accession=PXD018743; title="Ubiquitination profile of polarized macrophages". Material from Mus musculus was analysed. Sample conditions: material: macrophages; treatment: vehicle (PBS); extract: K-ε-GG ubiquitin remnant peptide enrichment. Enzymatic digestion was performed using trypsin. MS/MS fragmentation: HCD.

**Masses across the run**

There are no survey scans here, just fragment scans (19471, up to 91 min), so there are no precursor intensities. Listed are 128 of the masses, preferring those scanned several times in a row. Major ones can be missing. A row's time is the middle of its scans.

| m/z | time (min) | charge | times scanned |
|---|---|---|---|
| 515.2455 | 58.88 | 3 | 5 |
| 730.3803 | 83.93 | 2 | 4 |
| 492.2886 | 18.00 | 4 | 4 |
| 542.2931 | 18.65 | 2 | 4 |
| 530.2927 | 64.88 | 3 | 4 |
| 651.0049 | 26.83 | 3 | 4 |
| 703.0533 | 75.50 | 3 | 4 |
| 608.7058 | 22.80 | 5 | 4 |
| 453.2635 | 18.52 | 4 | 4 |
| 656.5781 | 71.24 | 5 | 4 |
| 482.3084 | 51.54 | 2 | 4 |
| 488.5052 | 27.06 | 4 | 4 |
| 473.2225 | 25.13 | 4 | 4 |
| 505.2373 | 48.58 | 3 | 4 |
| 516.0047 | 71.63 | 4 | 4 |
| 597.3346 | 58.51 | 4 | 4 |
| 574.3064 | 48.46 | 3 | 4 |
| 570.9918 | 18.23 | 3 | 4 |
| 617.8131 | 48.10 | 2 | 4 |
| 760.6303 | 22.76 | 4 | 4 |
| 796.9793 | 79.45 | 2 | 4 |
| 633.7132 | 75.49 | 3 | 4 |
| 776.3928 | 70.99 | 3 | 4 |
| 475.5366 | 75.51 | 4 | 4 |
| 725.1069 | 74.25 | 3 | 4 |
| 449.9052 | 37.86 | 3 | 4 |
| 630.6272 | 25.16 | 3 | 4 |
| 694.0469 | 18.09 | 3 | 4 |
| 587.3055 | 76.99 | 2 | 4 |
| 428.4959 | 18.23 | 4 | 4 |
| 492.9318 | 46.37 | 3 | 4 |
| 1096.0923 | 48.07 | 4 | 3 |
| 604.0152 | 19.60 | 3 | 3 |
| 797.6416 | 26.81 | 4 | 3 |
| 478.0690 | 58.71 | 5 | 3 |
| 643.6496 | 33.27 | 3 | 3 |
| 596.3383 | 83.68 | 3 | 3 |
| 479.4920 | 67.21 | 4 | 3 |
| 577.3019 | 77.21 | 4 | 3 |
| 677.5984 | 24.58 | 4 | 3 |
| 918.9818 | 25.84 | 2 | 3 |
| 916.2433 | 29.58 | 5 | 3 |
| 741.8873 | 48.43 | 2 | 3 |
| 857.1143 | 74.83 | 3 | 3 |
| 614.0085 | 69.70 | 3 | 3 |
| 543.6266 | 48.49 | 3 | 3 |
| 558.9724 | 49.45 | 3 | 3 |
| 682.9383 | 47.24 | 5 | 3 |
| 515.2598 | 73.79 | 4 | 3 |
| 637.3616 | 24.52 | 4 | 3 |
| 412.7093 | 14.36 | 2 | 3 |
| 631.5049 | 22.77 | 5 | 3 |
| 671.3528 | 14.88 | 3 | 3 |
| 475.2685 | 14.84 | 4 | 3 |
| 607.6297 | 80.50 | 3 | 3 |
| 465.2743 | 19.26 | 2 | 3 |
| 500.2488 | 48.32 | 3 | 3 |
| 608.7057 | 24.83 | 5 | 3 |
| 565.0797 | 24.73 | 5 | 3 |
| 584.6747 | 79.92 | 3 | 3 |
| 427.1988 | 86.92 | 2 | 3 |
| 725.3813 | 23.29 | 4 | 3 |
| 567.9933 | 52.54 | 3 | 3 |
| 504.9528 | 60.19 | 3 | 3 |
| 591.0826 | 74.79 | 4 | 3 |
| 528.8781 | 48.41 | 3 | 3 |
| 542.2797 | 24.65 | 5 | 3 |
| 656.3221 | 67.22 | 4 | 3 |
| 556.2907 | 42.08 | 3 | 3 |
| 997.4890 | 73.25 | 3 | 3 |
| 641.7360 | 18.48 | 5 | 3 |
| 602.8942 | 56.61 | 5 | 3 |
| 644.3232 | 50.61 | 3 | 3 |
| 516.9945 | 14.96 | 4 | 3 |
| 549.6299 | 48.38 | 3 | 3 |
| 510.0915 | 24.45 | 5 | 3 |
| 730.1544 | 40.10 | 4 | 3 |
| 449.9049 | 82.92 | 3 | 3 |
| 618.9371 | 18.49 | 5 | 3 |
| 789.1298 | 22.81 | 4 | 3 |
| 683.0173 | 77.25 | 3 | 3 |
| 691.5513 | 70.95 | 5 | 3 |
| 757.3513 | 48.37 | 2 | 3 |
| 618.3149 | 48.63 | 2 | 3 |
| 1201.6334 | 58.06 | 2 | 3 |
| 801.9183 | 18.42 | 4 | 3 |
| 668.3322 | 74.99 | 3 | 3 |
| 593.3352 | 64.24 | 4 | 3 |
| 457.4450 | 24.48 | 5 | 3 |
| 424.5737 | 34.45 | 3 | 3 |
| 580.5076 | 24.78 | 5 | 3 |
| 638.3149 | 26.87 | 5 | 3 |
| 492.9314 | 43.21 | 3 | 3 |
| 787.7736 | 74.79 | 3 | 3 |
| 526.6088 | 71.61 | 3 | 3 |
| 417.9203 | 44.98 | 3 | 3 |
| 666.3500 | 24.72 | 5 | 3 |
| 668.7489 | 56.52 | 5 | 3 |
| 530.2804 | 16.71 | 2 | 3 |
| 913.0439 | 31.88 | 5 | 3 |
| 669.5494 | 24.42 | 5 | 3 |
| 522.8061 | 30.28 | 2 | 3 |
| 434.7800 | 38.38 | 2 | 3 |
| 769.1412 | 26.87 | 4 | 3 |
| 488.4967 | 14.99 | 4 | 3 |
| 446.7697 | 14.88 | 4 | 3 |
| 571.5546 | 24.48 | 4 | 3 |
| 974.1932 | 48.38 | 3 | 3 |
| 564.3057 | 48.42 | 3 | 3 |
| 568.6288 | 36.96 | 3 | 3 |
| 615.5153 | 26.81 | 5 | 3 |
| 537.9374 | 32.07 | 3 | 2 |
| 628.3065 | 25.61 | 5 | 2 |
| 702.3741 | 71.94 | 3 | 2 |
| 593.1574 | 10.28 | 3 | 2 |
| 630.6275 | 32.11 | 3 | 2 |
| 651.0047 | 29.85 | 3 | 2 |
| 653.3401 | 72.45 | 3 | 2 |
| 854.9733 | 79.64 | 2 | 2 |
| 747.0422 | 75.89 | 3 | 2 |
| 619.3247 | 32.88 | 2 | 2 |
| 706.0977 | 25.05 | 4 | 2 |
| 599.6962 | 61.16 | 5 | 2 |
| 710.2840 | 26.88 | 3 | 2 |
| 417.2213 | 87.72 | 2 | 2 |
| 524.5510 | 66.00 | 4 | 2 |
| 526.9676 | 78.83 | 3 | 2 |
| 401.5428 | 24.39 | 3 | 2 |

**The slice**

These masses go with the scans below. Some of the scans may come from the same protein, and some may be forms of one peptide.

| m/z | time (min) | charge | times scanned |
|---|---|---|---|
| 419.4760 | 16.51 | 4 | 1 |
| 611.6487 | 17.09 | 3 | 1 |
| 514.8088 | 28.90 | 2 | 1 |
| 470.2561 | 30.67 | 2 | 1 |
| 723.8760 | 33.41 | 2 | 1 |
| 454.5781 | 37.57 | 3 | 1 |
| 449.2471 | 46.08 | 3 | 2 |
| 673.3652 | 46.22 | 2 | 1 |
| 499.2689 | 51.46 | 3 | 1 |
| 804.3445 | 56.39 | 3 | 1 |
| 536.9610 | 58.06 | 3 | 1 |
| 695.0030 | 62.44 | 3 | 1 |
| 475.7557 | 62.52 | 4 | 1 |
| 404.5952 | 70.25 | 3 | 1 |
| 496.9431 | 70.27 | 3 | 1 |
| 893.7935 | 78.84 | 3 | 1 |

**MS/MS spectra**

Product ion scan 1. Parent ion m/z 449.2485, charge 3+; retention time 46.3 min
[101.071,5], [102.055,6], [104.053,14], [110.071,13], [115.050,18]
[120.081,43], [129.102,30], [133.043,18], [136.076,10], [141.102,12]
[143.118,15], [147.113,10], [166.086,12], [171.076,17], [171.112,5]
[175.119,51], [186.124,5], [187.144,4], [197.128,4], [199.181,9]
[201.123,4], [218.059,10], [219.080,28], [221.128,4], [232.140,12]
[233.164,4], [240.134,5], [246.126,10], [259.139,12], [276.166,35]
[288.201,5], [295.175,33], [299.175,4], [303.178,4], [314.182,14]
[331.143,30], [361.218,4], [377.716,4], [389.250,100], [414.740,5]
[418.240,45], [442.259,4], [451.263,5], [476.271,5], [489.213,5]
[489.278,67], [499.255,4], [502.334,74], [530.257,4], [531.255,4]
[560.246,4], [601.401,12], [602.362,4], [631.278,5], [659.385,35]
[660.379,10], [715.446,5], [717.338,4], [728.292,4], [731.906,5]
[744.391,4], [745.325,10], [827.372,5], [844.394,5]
Possible sequences:
#1 DMK(gg)AANVLITR, 0.99
Source protein: Cyclin-dependent kinase 9 (Cdk9, Q99J95)
Annotated peaks: y1 = 175.119; y2 = 276.166; y3 = 389.250; y4 = 502.334; y5 = 601.401; y6 = 715.446; b3 = 489.213; b4 = 560.246; b5 = 631.278; b6 = 745.325; b7 = 844.394; y2-NH3 = 259.139; y3-H2O²⁺ = 186.124; b6-NH3 = 728.292; b7-NH3 = 827.372; a2 = 219.080; a6 = 717.338; imm M = 104.053

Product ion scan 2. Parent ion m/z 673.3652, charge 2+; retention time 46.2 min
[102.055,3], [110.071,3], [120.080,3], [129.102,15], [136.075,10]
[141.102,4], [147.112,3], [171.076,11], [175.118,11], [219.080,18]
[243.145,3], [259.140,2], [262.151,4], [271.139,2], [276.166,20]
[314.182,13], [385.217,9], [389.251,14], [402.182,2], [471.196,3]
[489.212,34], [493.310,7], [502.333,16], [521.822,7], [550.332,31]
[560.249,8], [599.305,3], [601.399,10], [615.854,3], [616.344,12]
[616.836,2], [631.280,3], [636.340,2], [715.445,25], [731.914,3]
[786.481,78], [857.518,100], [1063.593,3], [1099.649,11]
The same neutral mass as scan 1, in a different charge state and at about the same time. The peaks in common include scan 1's b4, b5, y1, y2, y3, y4, y5 and y6.
Possible sequences:
#1 DMK(gg)AANVLITR, 0.99
Source protein: Cyclin-dependent kinase 9 (Cdk9, Q99J95)
Annotated peaks: y1 = 175.118; y2 = 276.166; y3 = 389.251; y4 = 502.333; y5 = 601.399; y6 = 715.445; y7 = 786.481; y8 = 857.518; y9 = 1099.649; y9²⁺ = 550.332; y10²⁺ = 615.854; b3 = 489.212; b4 = 560.249; b5 = 631.280; y2-NH3 = 259.140; b3-H2O = 471.196; a2 = 219.080; int K(gg)A = 314.182; int K(gg)AA = 385.217

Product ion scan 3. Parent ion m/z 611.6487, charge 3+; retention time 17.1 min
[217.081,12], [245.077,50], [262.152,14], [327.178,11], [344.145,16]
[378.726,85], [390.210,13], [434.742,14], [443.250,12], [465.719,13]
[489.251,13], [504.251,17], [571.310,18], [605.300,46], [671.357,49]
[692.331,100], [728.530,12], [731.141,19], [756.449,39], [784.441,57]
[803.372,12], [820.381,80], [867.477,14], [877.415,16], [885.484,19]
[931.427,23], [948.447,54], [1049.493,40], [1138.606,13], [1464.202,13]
Possible sequences:
#1 RK(gg)GSQITQQSTNQSR, 0.99
Source protein: Cyclin-dependent kinase 9 (Cdk9, Q99J95)
Annotated peaks: y2 = 262.152; y3 = 390.210; y4 = 504.251; y5 = 605.300; y6 = 692.331; y7 = 820.381; y8 = 948.447; y9 = 1049.493; b5 = 671.357; b6 = 784.441; b7 = 885.484; b7²⁺ = 443.250; b9²⁺ = 571.310; y7-NH3 = 803.372; y8-NH3 = 931.427; y8-H2O²⁺ = 465.719; b5-H2O²⁺ = 327.178; b7-H2O = 867.477; a6 = 756.449

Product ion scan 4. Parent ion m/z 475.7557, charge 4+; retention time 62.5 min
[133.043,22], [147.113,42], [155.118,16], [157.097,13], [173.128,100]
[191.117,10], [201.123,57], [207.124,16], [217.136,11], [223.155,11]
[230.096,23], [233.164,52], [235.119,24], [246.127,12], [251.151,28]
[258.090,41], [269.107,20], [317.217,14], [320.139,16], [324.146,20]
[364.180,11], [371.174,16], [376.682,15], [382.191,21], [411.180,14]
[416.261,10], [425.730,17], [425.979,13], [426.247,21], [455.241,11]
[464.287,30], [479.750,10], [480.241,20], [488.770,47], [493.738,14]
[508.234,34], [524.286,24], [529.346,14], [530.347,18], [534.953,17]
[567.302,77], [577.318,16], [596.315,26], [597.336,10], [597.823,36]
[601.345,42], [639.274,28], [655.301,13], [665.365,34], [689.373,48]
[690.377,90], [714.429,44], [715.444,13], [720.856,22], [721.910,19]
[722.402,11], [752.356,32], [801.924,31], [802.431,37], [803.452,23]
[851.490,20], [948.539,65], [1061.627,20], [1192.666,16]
Possible sequences:
#1 LSPC(cam)LHMLPHLHFGLK, 0.99
Source protein: Lysine--tRNA ligase (Kars1, Q99MN1)
Annotated peaks: y1 = 147.113; y3 = 317.217; y4 = 464.287; y5 = 601.345; y6 = 714.429; y7 = 851.490; y7²⁺ = 426.247; y8 = 948.539; y9 = 1061.627; y10 = 1192.666; y11²⁺ = 665.365; y12²⁺ = 721.910; y13²⁺ = 801.924; y13³⁺ = 534.953; y14³⁺ = 567.302; y14⁴⁺ = 425.730; y15³⁺ = 596.315; b2 = 201.123; a2 = 173.128; int PC(cam)L = 371.174; int LHM = 382.191; int C(cam)LH = 411.180; int LHFG = 455.241; int PC(cam)LH = 508.234; int PC(cam)LHM = 639.274; int PC(cam)LHML = 752.356; imm C(cam) = 133.043; y14⁴⁺ 13C = 425.979; y13²⁺ 13C = 802.431

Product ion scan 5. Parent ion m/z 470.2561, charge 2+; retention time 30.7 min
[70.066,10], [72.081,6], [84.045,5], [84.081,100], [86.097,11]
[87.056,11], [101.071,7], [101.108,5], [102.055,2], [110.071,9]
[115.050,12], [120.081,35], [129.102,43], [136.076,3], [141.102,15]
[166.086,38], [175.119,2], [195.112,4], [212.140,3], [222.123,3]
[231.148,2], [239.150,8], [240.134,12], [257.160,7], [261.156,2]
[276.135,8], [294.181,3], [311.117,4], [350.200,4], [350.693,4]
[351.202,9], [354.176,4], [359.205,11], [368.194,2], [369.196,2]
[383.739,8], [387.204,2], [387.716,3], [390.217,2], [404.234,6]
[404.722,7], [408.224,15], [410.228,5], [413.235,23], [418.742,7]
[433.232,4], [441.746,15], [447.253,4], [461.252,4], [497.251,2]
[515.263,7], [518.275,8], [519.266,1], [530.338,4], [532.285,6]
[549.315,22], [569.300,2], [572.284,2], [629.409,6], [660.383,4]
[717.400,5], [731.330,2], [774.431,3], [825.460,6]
Possible sequences: unassigned

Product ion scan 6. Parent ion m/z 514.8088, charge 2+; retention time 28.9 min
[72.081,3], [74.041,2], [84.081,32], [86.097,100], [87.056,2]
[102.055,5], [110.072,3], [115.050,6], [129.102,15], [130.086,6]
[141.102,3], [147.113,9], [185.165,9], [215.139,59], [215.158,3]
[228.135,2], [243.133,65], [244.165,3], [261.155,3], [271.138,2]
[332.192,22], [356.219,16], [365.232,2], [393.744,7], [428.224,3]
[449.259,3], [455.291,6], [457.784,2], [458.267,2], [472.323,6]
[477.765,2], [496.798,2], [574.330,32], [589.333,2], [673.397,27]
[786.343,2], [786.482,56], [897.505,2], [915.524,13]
Possible sequences:
#1 LELVK(gg)GQK, 0.99
Source protein: Cyclin-dependent kinase 9 (Cdk9, Q99J95)
Annotated peaks: y1 = 147.113; y3 = 332.192; y4 = 574.330; y5 = 673.397; y6 = 786.482; y6²⁺ = 393.744; y7 = 915.524; y7²⁺ = 458.267; b2 = 243.133; b3 = 356.219; b4 = 455.291; y1-H2O = 129.102; y1-NH3 = 130.086; y7-H2O²⁺ = 449.259; a2 = 215.139; int K(gg)GQ = 428.224; imm V = 72.081; imm K-NH3 = 84.081; imm L/I = 86.097; imm E = 102.055

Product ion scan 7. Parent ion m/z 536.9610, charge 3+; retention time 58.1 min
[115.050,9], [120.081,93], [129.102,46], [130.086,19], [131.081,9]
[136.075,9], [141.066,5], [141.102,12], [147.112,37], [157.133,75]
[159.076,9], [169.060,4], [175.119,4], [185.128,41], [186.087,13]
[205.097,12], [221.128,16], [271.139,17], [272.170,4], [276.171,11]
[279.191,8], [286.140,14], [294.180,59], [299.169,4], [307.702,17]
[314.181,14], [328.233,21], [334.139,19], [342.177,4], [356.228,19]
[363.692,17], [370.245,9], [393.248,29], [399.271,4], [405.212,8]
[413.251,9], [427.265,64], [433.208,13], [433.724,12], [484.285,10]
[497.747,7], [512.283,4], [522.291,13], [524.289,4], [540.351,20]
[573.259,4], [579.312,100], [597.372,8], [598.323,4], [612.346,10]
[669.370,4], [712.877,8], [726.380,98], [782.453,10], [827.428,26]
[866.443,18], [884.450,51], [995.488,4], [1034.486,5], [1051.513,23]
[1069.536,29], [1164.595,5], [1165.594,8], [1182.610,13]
Possible sequences:
#1 LAK(gg)IGQGTFGEVFK, 0.99
Source protein: Cyclin-dependent kinase 9 (Cdk9, Q99J95)
Annotated peaks: y1 = 147.112; y2 = 294.180; y3 = 393.248; y4 = 522.291; y5 = 579.312; y6 = 726.380; y6²⁺ = 363.692; y7 = 827.428; y8 = 884.450; y10 = 1069.536; y11 = 1182.610; y12²⁺ = 712.877; b2 = 185.128; b3 = 427.265; b4 = 540.351; b5 = 597.372; b7 = 782.453; y1-H2O = 129.102; y1-NH3 = 130.086; y2-H2O = 276.171; y7-H2O²⁺ = 405.212; y8-H2O = 866.443; y8-H2O²⁺ = 433.724; y9-NH3 = 995.488; y9-H2O²⁺ = 497.747; y10-H2O = 1051.513; y11-H2O = 1164.595; y11-NH3 = 1165.594; a2 = 157.133; a3 = 399.271; int GT-CO = 131.081; int GT-H2O = 141.066; int GT = 159.076; int GQ = 186.087; int FG = 205.097; int GEV = 286.140; int IGQ = 299.169; int AK(gg) = 314.181; int K(gg)I-CO = 328.233; int FGE = 334.139; int K(gg)I = 356.228; int K(gg)IG = 413.251; int FGEV = 433.208; int AK(gg)IG = 484.285; imm F = 120.081

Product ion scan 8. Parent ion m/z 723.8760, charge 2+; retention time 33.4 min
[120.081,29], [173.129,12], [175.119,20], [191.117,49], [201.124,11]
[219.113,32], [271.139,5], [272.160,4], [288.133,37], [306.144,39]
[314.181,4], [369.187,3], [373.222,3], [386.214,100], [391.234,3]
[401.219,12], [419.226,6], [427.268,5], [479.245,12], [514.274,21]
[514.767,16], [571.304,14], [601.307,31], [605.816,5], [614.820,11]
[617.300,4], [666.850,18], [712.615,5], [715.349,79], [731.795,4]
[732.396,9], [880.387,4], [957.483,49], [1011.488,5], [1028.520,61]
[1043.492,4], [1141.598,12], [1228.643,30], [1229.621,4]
Possible sequences:
#1 AFSLAK(gg)NSQPNR, 0.99
Source protein: Cyclin-dependent kinase 9 (Cdk9, Q99J95)
Annotated peaks: y1 = 175.119; y3 = 386.214; y4 = 514.274; y5 = 601.307; y6 = 715.349; y7 = 957.483; y7²⁺ = 479.245; y8 = 1028.520; y8²⁺ = 514.767; y9 = 1141.598; y9²⁺ = 571.304; y10 = 1228.643; y10²⁺ = 614.820; b2 = 219.113; b3 = 306.144; b4 = 419.226; b6 = 732.396; y3-NH3 = 369.187; y8-NH3 = 1011.488; y10-H2O²⁺ = 605.816; b3-H2O = 288.133; b4-H2O = 401.219; a2 = 191.117; a4 = 391.234; int SL-CO = 173.129; int SL = 201.124; int SLA = 272.160; int AK(gg) = 314.181; int LAK(gg) = 427.268; imm F = 120.081

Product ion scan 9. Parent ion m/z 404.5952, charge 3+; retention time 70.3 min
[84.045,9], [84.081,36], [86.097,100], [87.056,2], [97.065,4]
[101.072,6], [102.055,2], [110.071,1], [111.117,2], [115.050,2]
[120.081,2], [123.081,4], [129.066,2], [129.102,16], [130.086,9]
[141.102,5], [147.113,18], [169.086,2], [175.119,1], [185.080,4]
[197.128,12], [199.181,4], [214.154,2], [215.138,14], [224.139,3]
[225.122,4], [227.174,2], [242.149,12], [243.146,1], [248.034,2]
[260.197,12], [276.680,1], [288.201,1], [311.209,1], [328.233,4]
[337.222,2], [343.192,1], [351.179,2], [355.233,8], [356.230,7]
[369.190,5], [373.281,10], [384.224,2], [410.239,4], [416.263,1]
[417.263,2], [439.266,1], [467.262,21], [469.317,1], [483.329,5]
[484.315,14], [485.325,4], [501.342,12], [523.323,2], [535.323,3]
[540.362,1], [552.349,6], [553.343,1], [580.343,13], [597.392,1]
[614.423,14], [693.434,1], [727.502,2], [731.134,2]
Possible sequences:
#1 EIK(gg)ILQLLK, 0.99
Source protein: Cyclin-dependent kinase 9 (Cdk9, Q99J95)
Annotated peaks: y1 = 147.113; y2 = 260.197; y3 = 373.281; y4 = 501.342; y5 = 614.423; y6 = 727.502; y7²⁺ = 485.325; y1-H2O = 129.102; y1-NH3 = 130.086; y4-H2O = 483.329; y4-NH3 = 484.315; y5-NH3 = 597.392; b2-H2O = 225.122; b3-H2O = 467.262; b4-H2O = 580.343; b5-H2O = 693.434; a1 = 102.055; a2 = 215.138; int IL-CO = 199.181; int LQ-CO = 214.154; int IL = 227.174; int LQ = 242.149; int IK(gg)-CO = 328.233; int ILQ = 355.233; int IK(gg) = 356.230; int IK(gg)I = 469.317; imm E-H2O = 84.045; imm K-NH3 = 84.081; imm L/I = 86.097; imm Q = 101.072

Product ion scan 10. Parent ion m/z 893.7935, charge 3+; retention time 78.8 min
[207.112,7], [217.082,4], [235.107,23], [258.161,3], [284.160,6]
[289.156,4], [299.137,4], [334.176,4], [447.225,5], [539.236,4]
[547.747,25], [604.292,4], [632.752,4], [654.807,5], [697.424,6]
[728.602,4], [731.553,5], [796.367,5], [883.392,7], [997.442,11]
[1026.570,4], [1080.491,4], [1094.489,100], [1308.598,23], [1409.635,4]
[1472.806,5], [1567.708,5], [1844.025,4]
Possible sequences:
#1 SPVYLK(gg)DLLLSEIPNSTSSVC(cam)SR, 0.90
Source protein: Interleukin-1 receptor-associated kinase-like 2 (Irak2, Q8CFA1)
Annotated peaks: y7 = 796.367; y8 = 883.392; y9 = 997.442; y10 = 1094.489; y10²⁺ = 547.747; y11²⁺ = 604.292; b3 = 284.160; b4 = 447.225; b12 = 1472.806; y10-NH3²⁺ = 539.236; int SE = 217.082; int PNS = 299.137

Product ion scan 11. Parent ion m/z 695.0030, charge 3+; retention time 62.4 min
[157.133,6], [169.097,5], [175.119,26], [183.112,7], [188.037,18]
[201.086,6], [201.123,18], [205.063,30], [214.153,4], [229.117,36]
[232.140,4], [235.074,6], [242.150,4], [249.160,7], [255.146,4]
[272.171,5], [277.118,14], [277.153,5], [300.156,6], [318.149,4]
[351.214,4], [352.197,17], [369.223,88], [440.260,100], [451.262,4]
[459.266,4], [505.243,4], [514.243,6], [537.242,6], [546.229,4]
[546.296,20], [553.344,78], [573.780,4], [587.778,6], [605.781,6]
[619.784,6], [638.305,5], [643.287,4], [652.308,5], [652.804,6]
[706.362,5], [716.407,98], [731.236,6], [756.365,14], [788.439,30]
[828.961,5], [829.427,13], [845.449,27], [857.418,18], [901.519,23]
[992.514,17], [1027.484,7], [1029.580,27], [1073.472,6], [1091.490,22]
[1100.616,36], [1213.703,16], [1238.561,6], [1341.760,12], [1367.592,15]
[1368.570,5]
Possible sequences:
#1 GM(ox)LSTHLTSM(ox)FEYLAPPR, 0.99
Source protein: Cyclin-dependent kinase 9 (Cdk9, Q99J95)
Annotated peaks: y1 = 175.119; y2 = 272.171; y3 = 369.223; y4 = 440.260; y5 = 553.344; y6 = 716.407; y7 = 845.449; y8 = 992.514; b2 = 205.063; b3 = 318.149; b6 = 643.287; b7 = 756.365; b8 = 857.418; b10 = 1091.490; b11 = 1238.561; b11²⁺ = 619.784; b12 = 1367.592; y2-NH3 = 255.146; y3-H2O = 351.214; y3-NH3 = 352.197; b10-CH4SO = 1027.484; b10-H2O = 1073.472; b10-H2O²⁺ = 537.242; a8 = 829.427; int AP = 169.097; int LS-H2O = 183.112; int LS = 201.123; int SM(ox) = 235.074; int YL-CO = 249.160; int FE = 277.118; int YL = 277.153

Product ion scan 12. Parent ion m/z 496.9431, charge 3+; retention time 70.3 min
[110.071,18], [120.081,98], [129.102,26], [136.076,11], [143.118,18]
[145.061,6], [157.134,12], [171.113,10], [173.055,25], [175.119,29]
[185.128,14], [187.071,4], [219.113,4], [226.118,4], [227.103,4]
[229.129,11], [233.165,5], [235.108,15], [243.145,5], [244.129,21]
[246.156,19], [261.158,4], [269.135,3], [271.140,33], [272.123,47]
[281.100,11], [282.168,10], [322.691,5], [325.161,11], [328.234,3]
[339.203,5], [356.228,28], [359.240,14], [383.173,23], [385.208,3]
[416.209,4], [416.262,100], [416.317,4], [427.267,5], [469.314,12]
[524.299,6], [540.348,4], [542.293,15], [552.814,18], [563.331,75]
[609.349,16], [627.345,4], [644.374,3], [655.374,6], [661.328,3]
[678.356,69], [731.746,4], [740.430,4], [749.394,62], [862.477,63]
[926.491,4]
Possible sequences:
#1 DGVLK(gg)LADFGLAR, 0.99
Source protein: Cyclin-dependent kinase 9 (Cdk9, Q99J95)
Annotated peaks: y1 = 175.119; y2 = 246.156; y3 = 359.240; y4 = 416.262; y5 = 563.331; y5²⁺ = 282.168; y6 = 678.356; y7 = 749.394; y8 = 862.477; y9²⁺ = 552.814; y10²⁺ = 609.349; b2 = 173.055; b3 = 272.123; b4 = 385.208; b5 = 627.345; b6 = 740.430; b8 = 926.491; y2-NH3 = 229.129; y6-NH3 = 661.328; a2 = 145.061; a3 = 244.129; int GL-CO = 143.118; int LA-CO = 157.134; int GL = 171.113; int LA = 185.128; int AD = 187.071; int LK(gg)-CO = 328.234; int LK(gg) = 356.228; int K(gg)LA = 427.267; int LK(gg)L = 469.314; int LK(gg)LA = 540.348; int K(gg)LAD = 542.293; imm F = 120.081

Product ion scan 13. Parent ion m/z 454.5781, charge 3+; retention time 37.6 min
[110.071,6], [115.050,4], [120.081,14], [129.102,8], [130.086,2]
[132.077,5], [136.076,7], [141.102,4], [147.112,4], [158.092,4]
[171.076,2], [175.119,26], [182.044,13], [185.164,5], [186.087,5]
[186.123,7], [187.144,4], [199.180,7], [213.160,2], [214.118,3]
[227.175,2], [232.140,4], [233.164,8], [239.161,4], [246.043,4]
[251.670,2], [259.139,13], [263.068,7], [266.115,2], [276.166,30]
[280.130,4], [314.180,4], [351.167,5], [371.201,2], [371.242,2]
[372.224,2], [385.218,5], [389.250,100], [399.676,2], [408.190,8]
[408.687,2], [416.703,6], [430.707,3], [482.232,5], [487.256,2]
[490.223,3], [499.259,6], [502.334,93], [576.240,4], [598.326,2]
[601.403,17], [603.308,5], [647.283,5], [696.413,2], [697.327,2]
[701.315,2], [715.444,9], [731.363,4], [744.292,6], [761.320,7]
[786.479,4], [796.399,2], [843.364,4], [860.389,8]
Relative to scan 1, the neutral mass is about 15.99 Da heavier. The peaks in common include that scan's y1, y2, y3, y4, y5 and y6. Moved by the same mass: scan 1's b4 to 576.240, b6 to 761.320, b7 to 860.389.
Possible sequences:
#1 DM(ox)K(gg)AANVLITR, 0.99
Source protein: Cyclin-dependent kinase 9 (Cdk9, Q99J95)
Annotated peaks: y1 = 175.119; y2 = 276.166; y3 = 389.250; y4 = 502.334; y4²⁺ = 251.670; y5 = 601.403; y6 = 715.444; y7 = 786.479; b2 = 263.068; b4 = 576.240; b5 = 647.283; b6 = 761.320; b7 = 860.389; y1-NH3 = 158.092; y2-NH3 = 259.139; y3-H2O = 371.242; y3-NH3 = 372.224; y3-H2O²⁺ = 186.123; b6-CH4SO = 697.327; b6-NH3 = 744.292; b7-NH3 = 843.364; int VL-CO = 185.164; int AN = 186.087; int LI-CO = 199.180; int VL = 213.160; int NV = 214.118; int LI = 227.175; int K(gg)A = 314.180; int K(gg)AA = 385.218; int K(gg)AAN = 499.259

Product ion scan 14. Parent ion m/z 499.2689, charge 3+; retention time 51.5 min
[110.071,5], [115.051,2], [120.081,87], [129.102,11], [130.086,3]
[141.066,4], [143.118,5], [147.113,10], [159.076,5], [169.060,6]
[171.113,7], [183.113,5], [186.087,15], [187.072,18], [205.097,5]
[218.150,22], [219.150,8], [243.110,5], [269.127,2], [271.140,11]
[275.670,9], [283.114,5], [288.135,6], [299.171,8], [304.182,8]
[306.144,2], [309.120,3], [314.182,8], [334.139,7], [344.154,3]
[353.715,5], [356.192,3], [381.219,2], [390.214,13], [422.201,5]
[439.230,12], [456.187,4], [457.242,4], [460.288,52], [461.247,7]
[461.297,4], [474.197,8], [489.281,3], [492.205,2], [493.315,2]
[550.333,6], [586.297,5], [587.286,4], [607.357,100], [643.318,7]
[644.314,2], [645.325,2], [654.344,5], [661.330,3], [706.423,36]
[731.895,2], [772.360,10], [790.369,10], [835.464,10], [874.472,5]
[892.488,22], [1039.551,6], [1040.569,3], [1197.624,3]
Possible sequences:
#1 IGQGTFGEVFK(gg)AK, 0.99
Source protein: Cyclin-dependent kinase 9 (Cdk9, Q99J95)
Annotated peaks: y1 = 147.113; y2 = 218.150; y3 = 460.288; y4 = 607.357; y4²⁺ = 304.182; y5 = 706.423; y5²⁺ = 353.715; y6 = 835.464; y7 = 892.488; y8 = 1039.551; y10 = 1197.624; b2 = 171.113; b3 = 299.171; b4 = 356.192; b5 = 457.242; b7 = 661.330; b8 = 790.369; y1-H2O = 129.102; y1-NH3 = 130.086; y7-H2O = 874.472; y11-H2O²⁺ = 654.344; b5-H2O = 439.230; b6-H2O = 586.297; b6-NH3 = 587.286; b7-H2O = 643.318; b8-H2O = 772.360; a2 = 143.118; int GT-H2O = 141.066; int GT = 159.076; int GE-H2O = 169.060; int GQ = 186.087; int GE = 187.072; int FG = 205.097; int GQG = 243.110; int GTF-H2O = 288.135; int GTF = 306.144; int K(gg)A = 314.182; int FGE = 334.139; int GQGT = 344.154; int FK(gg) = 390.214; int FK(gg)A = 461.247; int VFK(gg) = 489.281; imm F = 120.081

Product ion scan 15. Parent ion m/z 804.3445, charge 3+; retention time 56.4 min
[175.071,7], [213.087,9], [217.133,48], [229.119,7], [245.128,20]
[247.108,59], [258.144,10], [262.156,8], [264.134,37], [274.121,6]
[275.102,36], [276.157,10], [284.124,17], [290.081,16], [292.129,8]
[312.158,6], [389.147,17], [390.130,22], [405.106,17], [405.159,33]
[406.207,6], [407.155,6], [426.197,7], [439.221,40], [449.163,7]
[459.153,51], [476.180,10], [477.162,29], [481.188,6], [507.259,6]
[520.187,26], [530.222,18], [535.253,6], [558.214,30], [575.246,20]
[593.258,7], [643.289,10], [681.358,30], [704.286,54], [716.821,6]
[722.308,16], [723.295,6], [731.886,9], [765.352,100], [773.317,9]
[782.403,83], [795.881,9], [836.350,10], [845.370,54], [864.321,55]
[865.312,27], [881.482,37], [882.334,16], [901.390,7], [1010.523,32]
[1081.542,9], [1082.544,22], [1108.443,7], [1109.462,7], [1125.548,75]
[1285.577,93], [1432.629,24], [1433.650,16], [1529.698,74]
Possible sequences:
#1 QYDSVEC(cam)PFC(cam)DEVTK(gg)YEK, 0.99
Source protein: Cyclin-dependent kinase 9 (Cdk9, Q99J95)
Annotated peaks: y2 = 276.157; y3 = 439.221; y4 = 681.358; y5 = 782.403; y6 = 881.482; y7 = 1010.523; y8 = 1125.548; y9 = 1285.577; y9²⁺ = 643.289; y10 = 1432.629; y10²⁺ = 716.821; y11 = 1529.698; y11²⁺ = 765.352; y12²⁺ = 845.370; b2 = 292.129; b3 = 407.155; b5 = 593.258; b6 = 722.308; b7 = 882.334; y2-H2O = 258.144; y12-H2O²⁺ = 836.350; y13-NH3²⁺ = 901.390; b2-H2O = 274.121; b2-NH3 = 275.102; b3-H2O = 389.147; b3-NH3 = 390.130; b4-H2O = 476.180; b4-NH3 = 477.162; b5-H2O = 575.246; b6-H2O = 704.286; b7-H2O = 864.321; b7-NH3 = 865.312; b9-H2O = 1108.443; a2 = 264.134; int PF-CO = 217.133; int VE = 229.119; int PF = 245.128; int EC(cam) = 290.081; int C(cam)DE = 405.106; int C(cam)PF = 405.159; int K(gg)Y = 406.207; int TK(gg)Y = 507.259; int PFC(cam)D = 520.187; int K(gg)YE = 535.253

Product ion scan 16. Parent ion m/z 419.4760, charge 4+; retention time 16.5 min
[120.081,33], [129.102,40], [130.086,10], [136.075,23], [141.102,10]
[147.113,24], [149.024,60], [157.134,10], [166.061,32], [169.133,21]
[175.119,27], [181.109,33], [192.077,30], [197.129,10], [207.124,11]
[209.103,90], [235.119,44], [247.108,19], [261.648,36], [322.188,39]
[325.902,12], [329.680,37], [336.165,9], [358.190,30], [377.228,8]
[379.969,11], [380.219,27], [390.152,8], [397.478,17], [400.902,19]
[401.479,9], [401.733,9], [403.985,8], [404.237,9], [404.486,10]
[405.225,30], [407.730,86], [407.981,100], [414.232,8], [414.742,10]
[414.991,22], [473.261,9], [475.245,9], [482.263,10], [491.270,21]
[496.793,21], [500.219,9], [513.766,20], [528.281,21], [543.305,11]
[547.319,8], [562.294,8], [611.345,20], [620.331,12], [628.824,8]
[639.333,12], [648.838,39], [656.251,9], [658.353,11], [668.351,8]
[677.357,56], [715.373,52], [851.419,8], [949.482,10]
Possible sequences:
#1 LAHPVAHPHPDNK(gg)K, 0.90
Source protein: Interleukin-1 receptor-associated kinase-like 2 (Irak2, Q8CFA1)
Annotated peaks: y1 = 147.113; y5 = 715.373; y5²⁺ = 358.190; y7 = 949.482; y7²⁺ = 475.245; y10²⁺ = 628.824; y11²⁺ = 677.357; b3 = 322.188; y1-H2O = 129.102; y1-NH3 = 130.086; y11-H2O²⁺ = 668.351; a2 = 157.134

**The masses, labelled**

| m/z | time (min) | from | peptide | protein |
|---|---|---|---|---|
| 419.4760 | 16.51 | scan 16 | LAHPVAHPHPDNK(gg)K | Irak2 |
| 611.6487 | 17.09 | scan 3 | RK(gg)GSQITQQSTNQSR | Cdk9 |
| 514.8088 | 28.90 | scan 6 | LELVK(gg)GQK | Cdk9 |
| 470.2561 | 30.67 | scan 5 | unlabelled | - |
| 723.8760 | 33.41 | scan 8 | AFSLAK(gg)NSQPNR | Cdk9 |
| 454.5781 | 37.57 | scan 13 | DM(ox)K(gg)AANVLITR | Cdk9 |
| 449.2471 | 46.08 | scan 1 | DMK(gg)AANVLITR | Cdk9 |
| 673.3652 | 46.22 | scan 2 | DMK(gg)AANVLITR | Cdk9 |
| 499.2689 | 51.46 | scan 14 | IGQGTFGEVFK(gg)AK | Cdk9 |
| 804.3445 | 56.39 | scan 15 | QYDSVEC(cam)PFC(cam)DEVTK(gg)YEK | Cdk9 |
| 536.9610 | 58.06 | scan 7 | LAK(gg)IGQGTFGEVFK | Cdk9 |
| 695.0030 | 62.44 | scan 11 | GM(ox)LSTHLTSM(ox)FEYLAPPR | Cdk9 |
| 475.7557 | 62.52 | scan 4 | LSPC(cam)LHMLPHLHFGLK | Kars1 |
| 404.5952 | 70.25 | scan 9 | EIK(gg)ILQLLK | Cdk9 |
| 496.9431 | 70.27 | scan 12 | DGVLK(gg)LADFGLAR | Cdk9 |
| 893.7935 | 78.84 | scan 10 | SPVYLK(gg)DLLLSEIPNSTSSVC(cam)SR | Irak2 |

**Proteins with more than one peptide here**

- Scans 1, 2, 3, 6, 7, 8, 9, 11, 12, 13, 14 and 15: 10 peptides of Cyclin-dependent kinase 9 (Cdk9, Q99J95). These scans cover residues 4-37, 66-74, 149-184, 265-272 and 326-358 of its 372 residues.
- Scans 10 and 16: 2 peptides of Interleukin-1 receptor-associated kinase-like 2 (Irak2, Q8CFA1). These scans cover residues 349-362 and 418-440 of its 622 residues.